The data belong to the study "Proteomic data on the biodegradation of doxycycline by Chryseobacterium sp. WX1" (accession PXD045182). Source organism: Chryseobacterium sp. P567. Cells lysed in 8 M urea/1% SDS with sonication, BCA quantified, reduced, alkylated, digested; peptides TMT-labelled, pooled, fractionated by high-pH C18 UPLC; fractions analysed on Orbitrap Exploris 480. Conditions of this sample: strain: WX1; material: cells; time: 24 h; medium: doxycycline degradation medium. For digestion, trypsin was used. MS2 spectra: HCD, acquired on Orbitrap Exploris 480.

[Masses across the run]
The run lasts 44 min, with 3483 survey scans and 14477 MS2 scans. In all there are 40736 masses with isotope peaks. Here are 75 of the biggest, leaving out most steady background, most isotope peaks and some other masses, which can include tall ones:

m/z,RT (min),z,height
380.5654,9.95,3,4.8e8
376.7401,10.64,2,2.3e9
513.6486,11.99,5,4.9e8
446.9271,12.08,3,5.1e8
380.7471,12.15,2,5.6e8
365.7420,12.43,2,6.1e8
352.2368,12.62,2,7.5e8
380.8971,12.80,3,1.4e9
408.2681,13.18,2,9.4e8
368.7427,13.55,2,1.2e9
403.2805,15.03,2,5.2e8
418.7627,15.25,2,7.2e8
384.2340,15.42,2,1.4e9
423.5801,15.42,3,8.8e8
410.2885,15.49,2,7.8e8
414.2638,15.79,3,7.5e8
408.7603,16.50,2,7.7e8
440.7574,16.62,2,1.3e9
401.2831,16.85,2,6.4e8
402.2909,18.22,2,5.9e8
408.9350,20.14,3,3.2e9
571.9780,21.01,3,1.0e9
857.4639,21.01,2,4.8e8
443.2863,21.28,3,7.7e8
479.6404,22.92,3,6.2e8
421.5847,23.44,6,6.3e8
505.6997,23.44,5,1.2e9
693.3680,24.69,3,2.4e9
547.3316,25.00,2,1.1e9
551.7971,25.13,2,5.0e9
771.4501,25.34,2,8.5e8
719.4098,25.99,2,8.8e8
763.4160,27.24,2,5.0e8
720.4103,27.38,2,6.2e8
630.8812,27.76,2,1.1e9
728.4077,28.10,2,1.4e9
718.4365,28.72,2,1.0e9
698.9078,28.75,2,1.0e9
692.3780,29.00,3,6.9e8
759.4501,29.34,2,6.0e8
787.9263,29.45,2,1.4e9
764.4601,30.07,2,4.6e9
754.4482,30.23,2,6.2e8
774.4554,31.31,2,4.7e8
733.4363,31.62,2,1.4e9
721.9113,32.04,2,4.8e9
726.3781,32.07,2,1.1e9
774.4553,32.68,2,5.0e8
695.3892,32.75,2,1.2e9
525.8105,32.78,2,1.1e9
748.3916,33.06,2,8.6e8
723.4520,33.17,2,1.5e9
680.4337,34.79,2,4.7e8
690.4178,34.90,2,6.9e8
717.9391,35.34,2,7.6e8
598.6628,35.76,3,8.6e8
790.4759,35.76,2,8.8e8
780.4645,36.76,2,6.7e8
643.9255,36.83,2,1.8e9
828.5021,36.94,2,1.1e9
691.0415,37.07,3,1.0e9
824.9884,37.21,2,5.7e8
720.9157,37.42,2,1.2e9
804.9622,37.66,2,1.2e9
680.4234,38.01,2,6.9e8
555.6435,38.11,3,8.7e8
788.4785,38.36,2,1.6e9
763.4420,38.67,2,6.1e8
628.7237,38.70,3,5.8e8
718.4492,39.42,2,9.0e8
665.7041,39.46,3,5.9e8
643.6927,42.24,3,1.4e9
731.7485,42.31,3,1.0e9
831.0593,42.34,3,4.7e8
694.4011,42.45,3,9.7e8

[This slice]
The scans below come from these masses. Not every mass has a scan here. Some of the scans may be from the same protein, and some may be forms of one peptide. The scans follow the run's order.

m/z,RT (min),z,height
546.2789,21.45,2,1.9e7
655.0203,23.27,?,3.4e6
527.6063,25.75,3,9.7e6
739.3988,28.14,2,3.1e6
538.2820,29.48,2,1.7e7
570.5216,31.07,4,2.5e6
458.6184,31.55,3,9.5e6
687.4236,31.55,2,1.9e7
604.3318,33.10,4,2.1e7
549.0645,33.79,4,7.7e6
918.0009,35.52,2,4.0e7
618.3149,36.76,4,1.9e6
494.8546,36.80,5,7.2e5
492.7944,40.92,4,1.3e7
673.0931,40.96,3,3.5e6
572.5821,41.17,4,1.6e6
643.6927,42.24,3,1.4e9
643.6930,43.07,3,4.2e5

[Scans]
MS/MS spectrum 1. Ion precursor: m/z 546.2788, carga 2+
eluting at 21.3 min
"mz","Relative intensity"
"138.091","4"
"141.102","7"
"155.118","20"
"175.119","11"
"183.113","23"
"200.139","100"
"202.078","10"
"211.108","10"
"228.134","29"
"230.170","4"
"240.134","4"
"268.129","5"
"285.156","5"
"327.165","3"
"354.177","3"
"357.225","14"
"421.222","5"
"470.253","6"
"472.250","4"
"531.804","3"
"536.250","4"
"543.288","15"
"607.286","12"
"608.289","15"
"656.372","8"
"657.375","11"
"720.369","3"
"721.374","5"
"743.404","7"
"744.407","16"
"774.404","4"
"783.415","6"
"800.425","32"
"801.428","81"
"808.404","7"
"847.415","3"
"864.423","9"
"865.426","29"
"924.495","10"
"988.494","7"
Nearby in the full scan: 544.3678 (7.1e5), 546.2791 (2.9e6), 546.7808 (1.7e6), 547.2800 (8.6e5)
Fragment ions: 175.119 (y1 +R), 421.222 (y3 +M[Oxidation]V), 536.250 (y4 +D), 607.286 (y5 +A), 720.369 (y6 +I), 864.423 (y8 +GS), 228.134 (b2 +NL), 285.156 (b3 +G), 357.225 (y3-64), 472.250 (y4-64), 543.288 (y5-64), 656.372 (y6-64), 743.404 (y7-64), 800.425 (y8-64), 211.108 (b2-17), 268.129 (b3-17), 354.177 (b4-18), 200.139 (a2)
Best match: NLGSIADM[Oxidation]VR (confidence 99%)
From: Small ribosomal subunit protein uS2 (rpsB, A0A411DHX8, Chryseobacterium indologenes)

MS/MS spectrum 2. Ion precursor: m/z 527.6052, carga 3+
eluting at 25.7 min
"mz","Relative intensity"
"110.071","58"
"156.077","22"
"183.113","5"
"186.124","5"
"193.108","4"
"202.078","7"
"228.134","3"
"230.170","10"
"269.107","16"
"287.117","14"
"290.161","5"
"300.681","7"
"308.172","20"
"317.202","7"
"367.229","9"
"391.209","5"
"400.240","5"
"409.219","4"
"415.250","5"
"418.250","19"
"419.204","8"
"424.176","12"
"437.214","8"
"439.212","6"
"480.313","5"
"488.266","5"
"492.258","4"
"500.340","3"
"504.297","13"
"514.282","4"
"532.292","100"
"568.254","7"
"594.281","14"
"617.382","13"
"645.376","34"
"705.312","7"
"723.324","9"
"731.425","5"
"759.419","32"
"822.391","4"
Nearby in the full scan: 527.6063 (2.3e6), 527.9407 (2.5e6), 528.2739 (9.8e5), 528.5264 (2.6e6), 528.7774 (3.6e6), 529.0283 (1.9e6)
Fragment ions: 156.077 (y1 +H), 287.117 (y2 +M), 424.176 (y3 +H), 594.281 (y5 +GL), 723.324 (y6 +E), 822.391 (y7 +V), 317.202 (b1 +[TMT6plex]-S), 418.250 (b2 +T), 532.292 (b3 +N), 645.376 (b4 +L), 759.419 (b5 +N), 269.107 (y2-18), 705.312 (y6-18), 400.240 (b2-18), 514.282 (b3-18), 504.297 (a3), 617.382 (a4), 731.425 (a5), 228.134 (int(NL)), 308.172 (int(GLH)), 437.214 (int(EGLH)), 439.212 (int(GLHM)), 110.071 (Imm-H), 230.170 (intact tag)
Best match: [TMT6plex]-STNLNVEGLHMH (confidence 99%)
From: Diaminopimelate decarboxylase (lysA, A0A411DP86, Chryseobacterium indologenes)

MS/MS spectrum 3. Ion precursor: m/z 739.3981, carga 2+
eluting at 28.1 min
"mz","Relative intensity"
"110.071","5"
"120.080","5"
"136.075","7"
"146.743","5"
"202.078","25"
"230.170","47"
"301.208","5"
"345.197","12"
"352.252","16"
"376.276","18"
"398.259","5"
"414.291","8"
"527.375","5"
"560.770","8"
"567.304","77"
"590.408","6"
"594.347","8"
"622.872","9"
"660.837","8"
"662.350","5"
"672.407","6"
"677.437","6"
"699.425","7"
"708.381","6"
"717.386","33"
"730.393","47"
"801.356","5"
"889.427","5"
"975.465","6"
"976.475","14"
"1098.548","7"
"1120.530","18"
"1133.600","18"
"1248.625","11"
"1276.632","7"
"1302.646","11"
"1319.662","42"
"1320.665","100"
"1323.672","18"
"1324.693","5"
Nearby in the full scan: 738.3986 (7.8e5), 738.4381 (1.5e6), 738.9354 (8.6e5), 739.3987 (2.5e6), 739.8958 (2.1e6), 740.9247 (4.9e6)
Fragment ions: none made
Best match: unknown

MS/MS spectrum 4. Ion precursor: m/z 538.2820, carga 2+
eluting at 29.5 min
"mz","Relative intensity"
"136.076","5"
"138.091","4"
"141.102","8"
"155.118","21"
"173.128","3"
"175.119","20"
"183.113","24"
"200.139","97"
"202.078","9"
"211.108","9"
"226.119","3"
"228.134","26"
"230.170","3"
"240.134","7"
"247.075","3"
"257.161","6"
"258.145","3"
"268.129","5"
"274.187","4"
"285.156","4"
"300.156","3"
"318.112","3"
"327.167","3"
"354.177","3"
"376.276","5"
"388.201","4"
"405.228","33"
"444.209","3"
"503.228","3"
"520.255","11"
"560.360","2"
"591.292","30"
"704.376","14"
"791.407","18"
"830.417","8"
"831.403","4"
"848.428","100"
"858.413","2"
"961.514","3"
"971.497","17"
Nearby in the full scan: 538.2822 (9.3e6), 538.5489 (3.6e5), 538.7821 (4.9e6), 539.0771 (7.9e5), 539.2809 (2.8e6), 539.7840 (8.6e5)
Relative to scan 1, this peptide measures about 15.99 Da lighter. The peaks in common include scan 1's b2, b3 and y1. Shifted by that mass: that scan's y3 to 405.228, y4 to 520.255, y5 to 591.292, y6 to 704.376, y8 to 848.428.
Fragment ions: 175.119 (y1 +R), 274.187 (y2 +V), 405.228 (y3 +M), 520.255 (y4 +D), 591.292 (y5 +A), 704.376 (y6 +I), 791.407 (y7 +S), 848.428 (y8 +G), 961.514 (y9 +L), 228.134 (b2 +NL), 285.156 (b3 +G), 388.201 (y3-17), 503.228 (y4-17), 830.417 (y8-18), 831.403 (y8-17), 211.108 (b2-17), 268.129 (b3-17), 354.177 (b4-18), 200.139 (a2), 257.161 (a3), 240.134 (int(LGS-18)), 247.075 (int(DM)), 258.145 (int(LGS)), 300.156 (int(IAD)), 318.112 (int(ADM))
Best match: NLGSIADMVR (confidence 99%)
From: Small ribosomal subunit protein uS2 (rpsB, A0A411DHX8, Chryseobacterium indologenes)

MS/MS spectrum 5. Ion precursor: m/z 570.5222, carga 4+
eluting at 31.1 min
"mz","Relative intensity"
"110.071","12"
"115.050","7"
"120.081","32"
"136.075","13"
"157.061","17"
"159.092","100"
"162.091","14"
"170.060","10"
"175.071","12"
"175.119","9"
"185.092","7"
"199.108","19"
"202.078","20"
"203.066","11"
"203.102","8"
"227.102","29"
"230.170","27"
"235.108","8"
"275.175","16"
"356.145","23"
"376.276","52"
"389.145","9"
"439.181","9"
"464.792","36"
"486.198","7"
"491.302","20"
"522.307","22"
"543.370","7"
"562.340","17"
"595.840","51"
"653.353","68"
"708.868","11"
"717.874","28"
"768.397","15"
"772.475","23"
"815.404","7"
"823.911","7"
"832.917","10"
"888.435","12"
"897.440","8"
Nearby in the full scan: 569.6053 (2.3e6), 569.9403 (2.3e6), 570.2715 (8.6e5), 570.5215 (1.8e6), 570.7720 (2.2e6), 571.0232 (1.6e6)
Fragment ions: 376.276 (y1 +K[TMT6plex]), 491.302 (y2 +D), 562.340 (y3 +A), 772.475 (y5 +PL), 464.792 (y6^2+ +R), 522.307 (y7^2+ +D), 595.840 (y8^2+ +F), 653.353 (y9^2+ +D), 717.874 (y10^2+ +E), 768.397 (y11^2+ +T), 832.917 (y12^2+ +E), 897.440 (y13^2+ +E), 203.066 (b2 +SD), 389.145 (b3 +W), 486.198 (b4 +P), 708.868 (y10-18^2+), 823.911 (y12-18^2+), 888.435 (y13-18^2+), 175.071 (a2), 199.108 (int(PE-28)), 227.102 (int(PE)), 356.145 (int(PEE)), 120.081 (Imm-F), 159.092 (Imm-W), 230.170 (intact tag)
Best match: SDWPEETEDFDRPLADK[TMT6plex] (confidence 99%)
From: Phosphohistidine phosphatase (EU348_14085, A0A411DPG1, Chryseobacterium indologenes)

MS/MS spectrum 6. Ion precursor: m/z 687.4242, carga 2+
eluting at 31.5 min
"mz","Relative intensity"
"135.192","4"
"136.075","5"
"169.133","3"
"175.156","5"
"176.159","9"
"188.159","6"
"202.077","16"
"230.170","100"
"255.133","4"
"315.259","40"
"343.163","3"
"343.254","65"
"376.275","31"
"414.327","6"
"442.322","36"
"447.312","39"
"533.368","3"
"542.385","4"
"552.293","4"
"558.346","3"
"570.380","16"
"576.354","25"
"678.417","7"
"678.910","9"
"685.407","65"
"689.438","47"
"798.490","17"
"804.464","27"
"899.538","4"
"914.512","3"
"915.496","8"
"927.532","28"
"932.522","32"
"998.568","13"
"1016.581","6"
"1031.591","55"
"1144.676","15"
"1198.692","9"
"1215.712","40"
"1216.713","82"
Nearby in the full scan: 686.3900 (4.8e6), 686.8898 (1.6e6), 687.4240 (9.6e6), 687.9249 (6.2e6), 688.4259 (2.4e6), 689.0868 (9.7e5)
Fragment ions: 376.275 (y1 +K[TMT6plex]), 447.312 (y2 +A), 576.354 (y3 +E), 689.438 (y4 +I), 804.464 (y5 +D), 932.522 (y6 +Q), 1031.591 (y7 +V), 343.254 (b1 +[TMT6plex]-I), 442.322 (b2 +V), 570.380 (b3 +Q), 685.407 (b4 +D), 798.490 (b5 +I), 927.532 (b6 +E), 998.568 (b7 +A), 558.346 (y3-18), 914.512 (y6-18), 915.496 (y6-17), 315.259 (a1), 414.327 (a2), 542.385 (a3), 899.538 (a6), 678.417 (p-18^2+), 678.910 (p-17^2+), 343.163 (int(VQD)), 230.170 (intact tag)
Best match: [TMT6plex]-IVQDIEAK[TMT6plex] (confidence 99%)
From: Glycosyltransferase (EU348_16715, A0A411DQY0, Chryseobacterium indologenes)

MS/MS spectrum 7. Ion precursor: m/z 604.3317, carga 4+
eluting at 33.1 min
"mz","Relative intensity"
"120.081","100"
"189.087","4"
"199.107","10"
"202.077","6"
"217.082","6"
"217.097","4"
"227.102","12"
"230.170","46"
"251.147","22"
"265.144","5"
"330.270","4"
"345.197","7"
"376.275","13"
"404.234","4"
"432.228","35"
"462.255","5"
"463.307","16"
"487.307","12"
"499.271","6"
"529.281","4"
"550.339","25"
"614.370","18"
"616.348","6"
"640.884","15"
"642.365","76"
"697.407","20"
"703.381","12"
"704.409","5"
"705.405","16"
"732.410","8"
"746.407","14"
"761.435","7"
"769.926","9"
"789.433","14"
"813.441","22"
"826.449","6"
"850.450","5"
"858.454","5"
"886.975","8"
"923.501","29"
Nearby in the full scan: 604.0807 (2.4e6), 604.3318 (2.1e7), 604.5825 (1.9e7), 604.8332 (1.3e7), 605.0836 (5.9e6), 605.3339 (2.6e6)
Fragment ions: 376.275 (y1 +K[TMT6plex]), 463.307 (y2 +S), 550.339 (y3 +S), 697.407 (y4 +F), 826.449 (y5 +E), 923.501 (y6 +P), 462.255 (y6^2+), 640.884 (y7^2+ +K[TMT6plex]), 705.405 (y8^2+ +E), 769.926 (y9^2+ +E), 813.441 (y10^2+ +S), 886.975 (y11^2+ +F), 345.197 (b1 +[TMT6plex]-D), 432.228 (b2 +S), 529.281 (b3 +P), 642.365 (b4 +L), 789.433 (b5 +F), 746.407 (b9^2+), 858.454 (b6-18), 850.450 (b11-18^2+), 404.234 (a2), 614.370 (a4), 761.435 (a5), 189.087 (int(SE-28)), 199.107 (int(PE-28)), 217.082 (int(SE)), 227.102 (int(PE)), 487.307 (int(EK[TMT6plex])), 616.348 (int(EEK[TMT6plex])), 703.381 (int(SEEK[TMT6plex])), 120.081 (Imm-F), 230.170 (intact tag)
Best match: [TMT6plex]-DSPLFSEEK[TMT6plex]PEFSSK[TMT6plex] (confidence 99%)
From: tRNA-specific 2-thiouridylase MnmA (mnmA, A0A411DS23, Chryseobacterium indologenes)

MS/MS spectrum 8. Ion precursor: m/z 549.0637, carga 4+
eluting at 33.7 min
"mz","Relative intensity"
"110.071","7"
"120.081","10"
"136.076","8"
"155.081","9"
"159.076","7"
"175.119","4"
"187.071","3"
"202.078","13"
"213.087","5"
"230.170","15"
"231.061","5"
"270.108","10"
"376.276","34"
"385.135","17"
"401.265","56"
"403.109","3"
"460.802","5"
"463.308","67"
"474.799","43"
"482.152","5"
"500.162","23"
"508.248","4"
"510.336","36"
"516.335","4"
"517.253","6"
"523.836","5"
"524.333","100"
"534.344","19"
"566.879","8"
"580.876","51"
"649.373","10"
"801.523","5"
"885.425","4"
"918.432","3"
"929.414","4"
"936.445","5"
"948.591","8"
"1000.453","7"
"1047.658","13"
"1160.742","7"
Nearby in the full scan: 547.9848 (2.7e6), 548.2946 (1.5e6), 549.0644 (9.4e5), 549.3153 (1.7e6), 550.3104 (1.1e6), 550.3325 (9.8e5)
Fragment ions: 376.276 (y1 +K[TMT6plex]), 463.308 (y2 +S), 534.344 (y3 +A), 649.373 (y4 +D), 936.445 (y7 +GN[Deamidated]D), 517.253 (y8^2+ +P), 801.523 (b3 +[TMT6plex]-K[TMT6plex]VD), 401.265 (b3^2+), 948.591 (b4 +F), 474.799 (b4^2+), 1047.658 (b5 +V), 524.333 (b5^2+), 1160.742 (b6 +I), 580.876 (b6^2+), 516.335 (y3-18), 918.432 (y7-18), 508.248 (y8-18^2+), 155.081 (int(PG)), 159.076 (int(AS)), 187.071 (int(DA)), 231.061 (int(N[Deamidated]D)), 270.108 (int(PGN[Deamidated])), 385.135 (int(PGN[Deamidated]D)), 403.109 (int(GN[Deamidated]DD)), 500.162 (int(PGN[Deamidated]DD)), 120.081 (Imm-F), 230.170 (intact tag)
Best match: [TMT6plex]-K[TMT6plex]VDFVIPGN[Deamidated]DDASK[TMT6plex] (confidence 95%)
From: Small ribosomal subunit protein uS2 (rpsB, A0A411DHX8, Chryseobacterium indologenes)

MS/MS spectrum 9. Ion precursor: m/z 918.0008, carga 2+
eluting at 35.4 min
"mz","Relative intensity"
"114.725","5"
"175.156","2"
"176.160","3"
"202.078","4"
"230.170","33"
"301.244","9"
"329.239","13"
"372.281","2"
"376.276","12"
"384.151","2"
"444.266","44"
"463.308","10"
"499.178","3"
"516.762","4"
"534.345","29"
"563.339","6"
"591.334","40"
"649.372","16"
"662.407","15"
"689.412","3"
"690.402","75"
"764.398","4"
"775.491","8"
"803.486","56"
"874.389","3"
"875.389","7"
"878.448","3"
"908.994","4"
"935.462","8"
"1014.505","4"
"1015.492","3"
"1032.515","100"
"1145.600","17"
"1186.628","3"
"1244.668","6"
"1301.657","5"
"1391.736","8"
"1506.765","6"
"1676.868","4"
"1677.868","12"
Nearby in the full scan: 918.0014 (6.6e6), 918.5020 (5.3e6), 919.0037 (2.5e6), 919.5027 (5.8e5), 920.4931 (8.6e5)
Relative to scan 8, the neutral mass is about 358.24 Da lighter. Recurring here: that scan's y1, y2, y3 and y4.
Fragment ions: 376.276 (y1 +K[TMT6plex]), 463.308 (y2 +S), 534.345 (y3 +A), 649.372 (y4 +D), 764.398 (y5 +D), 878.448 (y6 +N), 935.462 (y7 +G), 1032.515 (y8 +P), 516.762 (y8^2+), 1145.600 (y9 +I), 1244.668 (y10 +V), 1391.736 (y11 +F), 1506.765 (y12 +D), 329.239 (b1 +[TMT6plex]-V), 444.266 (b2 +D), 591.334 (b3 +F), 690.402 (b4 +V), 803.486 (b5 +I), 1186.628 (b9), 1301.657 (b10 +D), 1014.505 (y8-18), 1015.492 (y8-17), 301.244 (a1), 563.339 (a3), 662.407 (a4), 775.491 (a5), 908.994 (p-18^2+), 384.151 (int(PGND)), 499.178 (int(PGNDD)), 230.170 (intact tag)
Best match: [TMT6plex]-VDFVIPGNDDASK[TMT6plex] (confidence 99%)
From: Small ribosomal subunit protein uS2 (rpsB, A0A411DHX8, Chryseobacterium indologenes)

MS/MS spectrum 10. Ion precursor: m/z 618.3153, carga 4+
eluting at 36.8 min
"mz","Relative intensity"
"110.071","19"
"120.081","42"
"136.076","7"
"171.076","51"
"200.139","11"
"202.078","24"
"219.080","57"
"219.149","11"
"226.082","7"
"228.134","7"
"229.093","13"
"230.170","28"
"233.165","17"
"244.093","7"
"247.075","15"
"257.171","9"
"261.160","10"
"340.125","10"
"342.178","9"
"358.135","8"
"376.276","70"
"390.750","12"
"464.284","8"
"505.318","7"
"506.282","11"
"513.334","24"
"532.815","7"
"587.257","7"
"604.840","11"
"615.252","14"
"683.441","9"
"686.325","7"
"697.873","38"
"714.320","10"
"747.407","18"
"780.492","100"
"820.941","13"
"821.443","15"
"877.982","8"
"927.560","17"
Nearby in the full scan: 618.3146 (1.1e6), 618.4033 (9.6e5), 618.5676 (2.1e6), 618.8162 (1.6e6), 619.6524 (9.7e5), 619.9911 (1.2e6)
Fragment ions: 376.276 (y1 +K[TMT6plex]), 513.334 (y2 +H), 257.171 (y2^2+), 683.441 (y4 +GL), 780.492 (y5 +P), 390.750 (y5^2+), 927.560 (y6 +F), 464.284 (y6^2+), 532.815 (y7^2+ +H), 604.840 (y9^2+ +GS), 697.873 (y11^2+ +GE), 747.407 (y12^2+ +V), 820.941 (y13^2+ +F), 247.075 (b2 +DM), 219.080 (a2), 200.139 (int(NI-28)), 226.082 (int(EN-18)), 228.134 (int(NI)), 229.093 (int(NN)), 233.165 (int(LF-28)), 244.093 (int(EN)), 261.160 (int(LF)), 340.125 (int(ENN-18)), 342.178 (int(NNI)), 358.135 (int(ENN)), 110.071 (Imm-H), 120.081 (Imm-F), 230.170 (intact tag), 821.443 (y13^2+ 13C)
Best match: DMENNILFVGEGSHFPGLHK[TMT6plex] (confidence 99%)
From: tRNA-specific 2-thiouridylase MnmA (mnmA, A0A411DS23, Chryseobacterium indologenes)

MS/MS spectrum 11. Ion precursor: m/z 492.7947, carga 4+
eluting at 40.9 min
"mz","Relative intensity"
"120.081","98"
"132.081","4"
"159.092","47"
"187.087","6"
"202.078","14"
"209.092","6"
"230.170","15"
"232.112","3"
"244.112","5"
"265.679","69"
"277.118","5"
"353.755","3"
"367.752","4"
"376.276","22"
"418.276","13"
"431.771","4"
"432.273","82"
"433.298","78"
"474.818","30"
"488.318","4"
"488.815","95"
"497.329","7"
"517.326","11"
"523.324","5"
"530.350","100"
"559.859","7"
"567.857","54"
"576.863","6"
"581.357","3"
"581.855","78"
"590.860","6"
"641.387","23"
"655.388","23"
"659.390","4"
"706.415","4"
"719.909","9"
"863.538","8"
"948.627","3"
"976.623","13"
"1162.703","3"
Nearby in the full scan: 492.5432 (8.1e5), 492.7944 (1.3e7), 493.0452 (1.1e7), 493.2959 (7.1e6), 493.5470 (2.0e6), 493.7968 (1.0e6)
Fragment ions: 376.276 (y1 +K[TMT6plex]), 433.298 (y2 +G), 530.350 (y3 +P), 265.679 (y3^2+), 659.390 (y4 +E), 367.752 (b2^2+ +[TMT6plex]-K[TMT6plex]F), 863.538 (b3 +E), 432.273 (b3^2+), 976.623 (b4 +L), 488.815 (b4^2+), 1162.703 (b5 +W), 581.855 (b5^2+), 655.388 (b6^2+ +F), 719.909 (b7^2+ +E), 641.387 (y4-18), 948.627 (a4), 277.118 (int(FE)), 120.081 (Imm-F), 159.092 (Imm-W), 230.170 (intact tag)
Best match: [TMT6plex]-K[TMT6plex]FELWFEPGK[TMT6plex] (confidence 99%)
From: Diaminopimelate decarboxylase (lysA, A0A411DP86, Chryseobacterium indologenes)

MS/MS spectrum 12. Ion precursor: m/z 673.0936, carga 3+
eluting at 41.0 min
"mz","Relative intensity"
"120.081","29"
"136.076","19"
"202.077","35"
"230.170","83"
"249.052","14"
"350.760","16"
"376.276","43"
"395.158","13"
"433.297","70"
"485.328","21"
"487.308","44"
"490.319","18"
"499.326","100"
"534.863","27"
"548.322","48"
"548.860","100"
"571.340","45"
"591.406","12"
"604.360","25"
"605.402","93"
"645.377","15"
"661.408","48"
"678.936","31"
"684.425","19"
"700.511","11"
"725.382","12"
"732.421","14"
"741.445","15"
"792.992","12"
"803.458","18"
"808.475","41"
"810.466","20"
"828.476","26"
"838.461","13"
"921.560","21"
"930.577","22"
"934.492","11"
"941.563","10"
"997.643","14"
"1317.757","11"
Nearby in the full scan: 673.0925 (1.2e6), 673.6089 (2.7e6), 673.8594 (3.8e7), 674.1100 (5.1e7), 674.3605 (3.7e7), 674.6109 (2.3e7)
Fragment ions: 376.276 (y1 +K[TMT6plex]), 433.297 (y2 +G), 548.322 (y3 +D), 661.408 (y4 +L), 808.475 (y5 +F), 921.560 (y6 +L), 1317.757 (y10), 700.511 (b2 +[TMT6plex]-LK[TMT6plex]), 350.760 (b2^2+), 997.643 (b5 +PAE), 499.326 (b5^2+), 548.860 (b6^2+ +V), 605.402 (b7^2+ +L), 678.936 (b8^2+ +F), 792.992 (b10^2+ +LD), 490.319 (b5-18^2+), 120.081 (Imm-F), 230.170 (intact tag)
Best match: [TMT6plex]-LK[TMT6plex]PAEVLFLDGK[TMT6plex] (confidence 99%)
From: Diaminopimelate decarboxylase (lysA, A0A411DP86, Chryseobacterium indologenes)
Likely co-fragmented peptide: [TMT6plex]-VNQIGSLSETMAAVQMAQNNK[TMT6plex], charge 4, m/z 673.86; its peaks: 571.340 (b3), 604.360 (y3), 684.425 (b4), 732.421 (y4), 741.445 (b5), 803.458 (y5), 828.476 (b6), 934.492 (y6), 941.563 (b7)

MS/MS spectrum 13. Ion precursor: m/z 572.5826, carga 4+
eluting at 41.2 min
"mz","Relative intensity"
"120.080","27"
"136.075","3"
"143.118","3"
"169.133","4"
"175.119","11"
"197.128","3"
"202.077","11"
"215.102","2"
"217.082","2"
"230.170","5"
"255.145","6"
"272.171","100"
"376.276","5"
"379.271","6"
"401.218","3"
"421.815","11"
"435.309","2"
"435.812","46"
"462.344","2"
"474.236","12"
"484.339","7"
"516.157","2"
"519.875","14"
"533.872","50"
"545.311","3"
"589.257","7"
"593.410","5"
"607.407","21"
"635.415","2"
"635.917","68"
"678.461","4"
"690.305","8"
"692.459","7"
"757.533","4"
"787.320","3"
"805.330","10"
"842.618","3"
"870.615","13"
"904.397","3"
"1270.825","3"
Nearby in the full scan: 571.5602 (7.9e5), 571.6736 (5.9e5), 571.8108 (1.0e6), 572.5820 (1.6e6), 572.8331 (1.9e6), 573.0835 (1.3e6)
Fragment ions: 175.119 (y1 +R), 272.171 (y2 +P), 589.257 (y5 +N[Deamidated]SD), 690.305 (y6 +T), 805.330 (y7 +D), 904.397 (y8 +V), 757.533 (b3 +[TMT6plex]-K[TMT6plex]LG), 379.271 (b3^2+), 870.615 (b4 +I), 435.812 (b4^2+), 484.339 (b5^2+ +P), 533.872 (b6^2+ +V), 607.407 (b7^2+ +F), 1270.825 (b8 +G), 635.917 (b8^2+), 692.459 (b9^2+ +I), 255.145 (y2-17), 787.320 (y7-18), 842.618 (a4), 169.133 (int(PV-28)), 197.128 (int(PV)), 215.102 (int(VD)), 217.082 (int(DT)), 401.218 (int(PVFG)), 120.080 (Imm-F), 230.170 (intact tag)
Best match: [TMT6plex]-K[TMT6plex]LGIPVFGIVDTN[Deamidated]SDPR (confidence 98%)
From: Small ribosomal subunit protein uS2 (rpsB, A0A411DHX8, Chryseobacterium indologenes)

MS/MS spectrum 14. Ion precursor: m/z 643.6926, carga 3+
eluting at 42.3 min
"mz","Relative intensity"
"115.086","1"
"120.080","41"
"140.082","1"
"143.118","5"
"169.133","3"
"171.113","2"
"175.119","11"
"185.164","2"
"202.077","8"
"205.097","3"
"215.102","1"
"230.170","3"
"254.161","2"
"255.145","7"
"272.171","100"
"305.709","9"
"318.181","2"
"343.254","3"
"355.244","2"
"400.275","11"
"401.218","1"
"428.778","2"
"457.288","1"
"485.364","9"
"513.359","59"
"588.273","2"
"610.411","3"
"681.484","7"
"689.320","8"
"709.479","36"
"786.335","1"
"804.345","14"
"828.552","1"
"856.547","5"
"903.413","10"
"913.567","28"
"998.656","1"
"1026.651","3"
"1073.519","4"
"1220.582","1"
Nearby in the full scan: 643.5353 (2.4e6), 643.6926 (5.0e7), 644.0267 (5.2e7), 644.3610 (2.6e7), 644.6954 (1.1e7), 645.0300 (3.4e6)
Fragment ions: 175.119 (y1 +R), 272.171 (y2 +P), 588.273 (y5 +NSD), 689.320 (y6 +T), 804.345 (y7 +D), 903.413 (y8 +V), 1073.519 (y10 +GI), 1220.582 (y11 +F), 343.254 (b1 +[TMT6plex]-L), 400.275 (b2 +G), 513.359 (b3 +I), 610.411 (b4 +P), 709.479 (b5 +V), 856.547 (b6 +F), 913.567 (b7 +G), 1026.651 (b8 +I), 254.161 (y2-18), 255.145 (y2-17), 786.335 (y7-18), 485.364 (a3), 681.484 (a5), 828.552 (a6), 998.656 (a8), 143.118 (int(GI-28)), 171.113 (int(GI)), 205.097 (int(FG)), 215.102 (int(VD)), 318.181 (int(FGI)), 401.218 (int(PVFG)), 120.080 (Imm-F), 230.170 (intact tag)
Best match: [TMT6plex]-LGIPVFGIVDTNSDPR (confidence 99%)
From: Small ribosomal subunit protein uS2 (rpsB, A0A411DHX8, Chryseobacterium indologenes)

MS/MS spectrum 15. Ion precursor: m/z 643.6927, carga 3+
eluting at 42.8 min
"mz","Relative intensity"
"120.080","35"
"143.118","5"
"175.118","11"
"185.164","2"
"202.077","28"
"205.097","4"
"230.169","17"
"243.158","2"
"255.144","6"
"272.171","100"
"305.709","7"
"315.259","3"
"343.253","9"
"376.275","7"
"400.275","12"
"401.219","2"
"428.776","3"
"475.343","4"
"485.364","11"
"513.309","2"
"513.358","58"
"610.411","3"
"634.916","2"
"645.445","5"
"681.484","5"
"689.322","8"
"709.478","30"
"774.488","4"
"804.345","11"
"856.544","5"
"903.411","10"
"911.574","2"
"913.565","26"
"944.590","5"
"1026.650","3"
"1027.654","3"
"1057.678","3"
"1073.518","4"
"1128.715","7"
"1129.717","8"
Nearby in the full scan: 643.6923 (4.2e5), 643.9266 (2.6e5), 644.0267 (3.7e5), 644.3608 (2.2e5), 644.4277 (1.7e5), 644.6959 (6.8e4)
Same precursor as scan 14. The peaks in common include scan 14's b7, b8, y1, y2, y6, y7, y8 and y10.
Fragment ions: 175.118 (y1 +R), 272.171 (y2 +P), 689.322 (y6), 804.345 (y7 +D), 903.411 (y8 +V), 1073.518 (y10 +GI), 343.253 (b1 +[TMT6plex]-L), 400.275 (b2 +G), 513.358 (b3 +I), 610.411 (b4 +P), 709.478 (b5 +V), 856.544 (b6 +F), 913.565 (b7 +G), 1026.650 (b8 +I), 255.144 (y2-17), 315.259 (a1), 485.364 (a3), 681.484 (a5), 205.097 (int(FG)), 401.219 (int(PVFG)), 120.080 (Imm-F), 230.169 (intact tag), 1027.654 (b8 13C)
Best match: [TMT6plex]-LGIPVFGIVDTNSDPR (confidence 99%)
From: Small ribosomal subunit protein uS2 (rpsB, A0A411DHX8, Chryseobacterium indologenes)

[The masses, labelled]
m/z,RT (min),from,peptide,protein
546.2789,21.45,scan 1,NLGSIADM[Oxidation]VR,rpsB
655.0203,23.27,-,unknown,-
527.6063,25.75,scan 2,[TMT6plex]-STNLNVEGLHMH,lysA
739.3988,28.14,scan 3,unknown,-
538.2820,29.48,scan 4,NLGSIADMVR,rpsB
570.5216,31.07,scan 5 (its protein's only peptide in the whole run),SDWPEETEDFDRPLADK[TMT6plex],Phosphohistidine phosphatase (A0A411DPG1) (rests on one peptide)
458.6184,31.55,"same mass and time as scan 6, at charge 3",[TMT6plex]-IVQDIEAK[TMT6plex],Glycosyltransferase (A0A411DQY0)
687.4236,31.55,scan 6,[TMT6plex]-IVQDIEAK[TMT6plex],Glycosyltransferase (A0A411DQY0)
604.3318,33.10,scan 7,[TMT6plex]-DSPLFSEEK[TMT6plex]PEFSSK[TMT6plex],mnmA
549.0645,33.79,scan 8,[TMT6plex]-K[TMT6plex]VDFVIPGN[Deamidated]DDASK[TMT6plex],rpsB
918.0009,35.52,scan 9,[TMT6plex]-VDFVIPGNDDASK[TMT6plex],rpsB
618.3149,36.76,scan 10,DMENNILFVGEGSHFPGLHK[TMT6plex],mnmA
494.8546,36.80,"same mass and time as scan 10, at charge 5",DMENNILFVGEGSHFPGLHK[TMT6plex],mnmA
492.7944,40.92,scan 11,[TMT6plex]-K[TMT6plex]FELWFEPGK[TMT6plex],lysA
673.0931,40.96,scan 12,[TMT6plex]-LK[TMT6plex]PAEVLFLDGK[TMT6plex],lysA
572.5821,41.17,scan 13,[TMT6plex]-K[TMT6plex]LGIPVFGIVDTN[Deamidated]SDPR,rpsB
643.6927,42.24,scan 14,[TMT6plex]-LGIPVFGIVDTNSDPR,rpsB
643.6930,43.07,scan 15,[TMT6plex]-LGIPVFGIVDTNSDPR,rpsB

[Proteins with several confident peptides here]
- Scans 1, 4, 8, 9, 13, 14 and 15: 5 peptides of Small ribosomal subunit protein uS2 (rpsB, A0A411DHX8, Chryseobacterium indologenes). These scans cover residues 147-156 and 178-208 of its 253 residues.
- Scans 2, 11 and 12: 3 peptides of Diaminopimelate decarboxylase (lysA, A0A411DP86, Chryseobacterium indologenes). These scans cover residues 171-182, 253-262 and 368-379 of its 401 residues.
- Scans 7 and 10: 2 peptides of tRNA-specific 2-thiouridylase MnmA (mnmA, A0A411DS23, Chryseobacterium indologenes). These scans cover residues 228-242 and 295-314 of its 395 residues.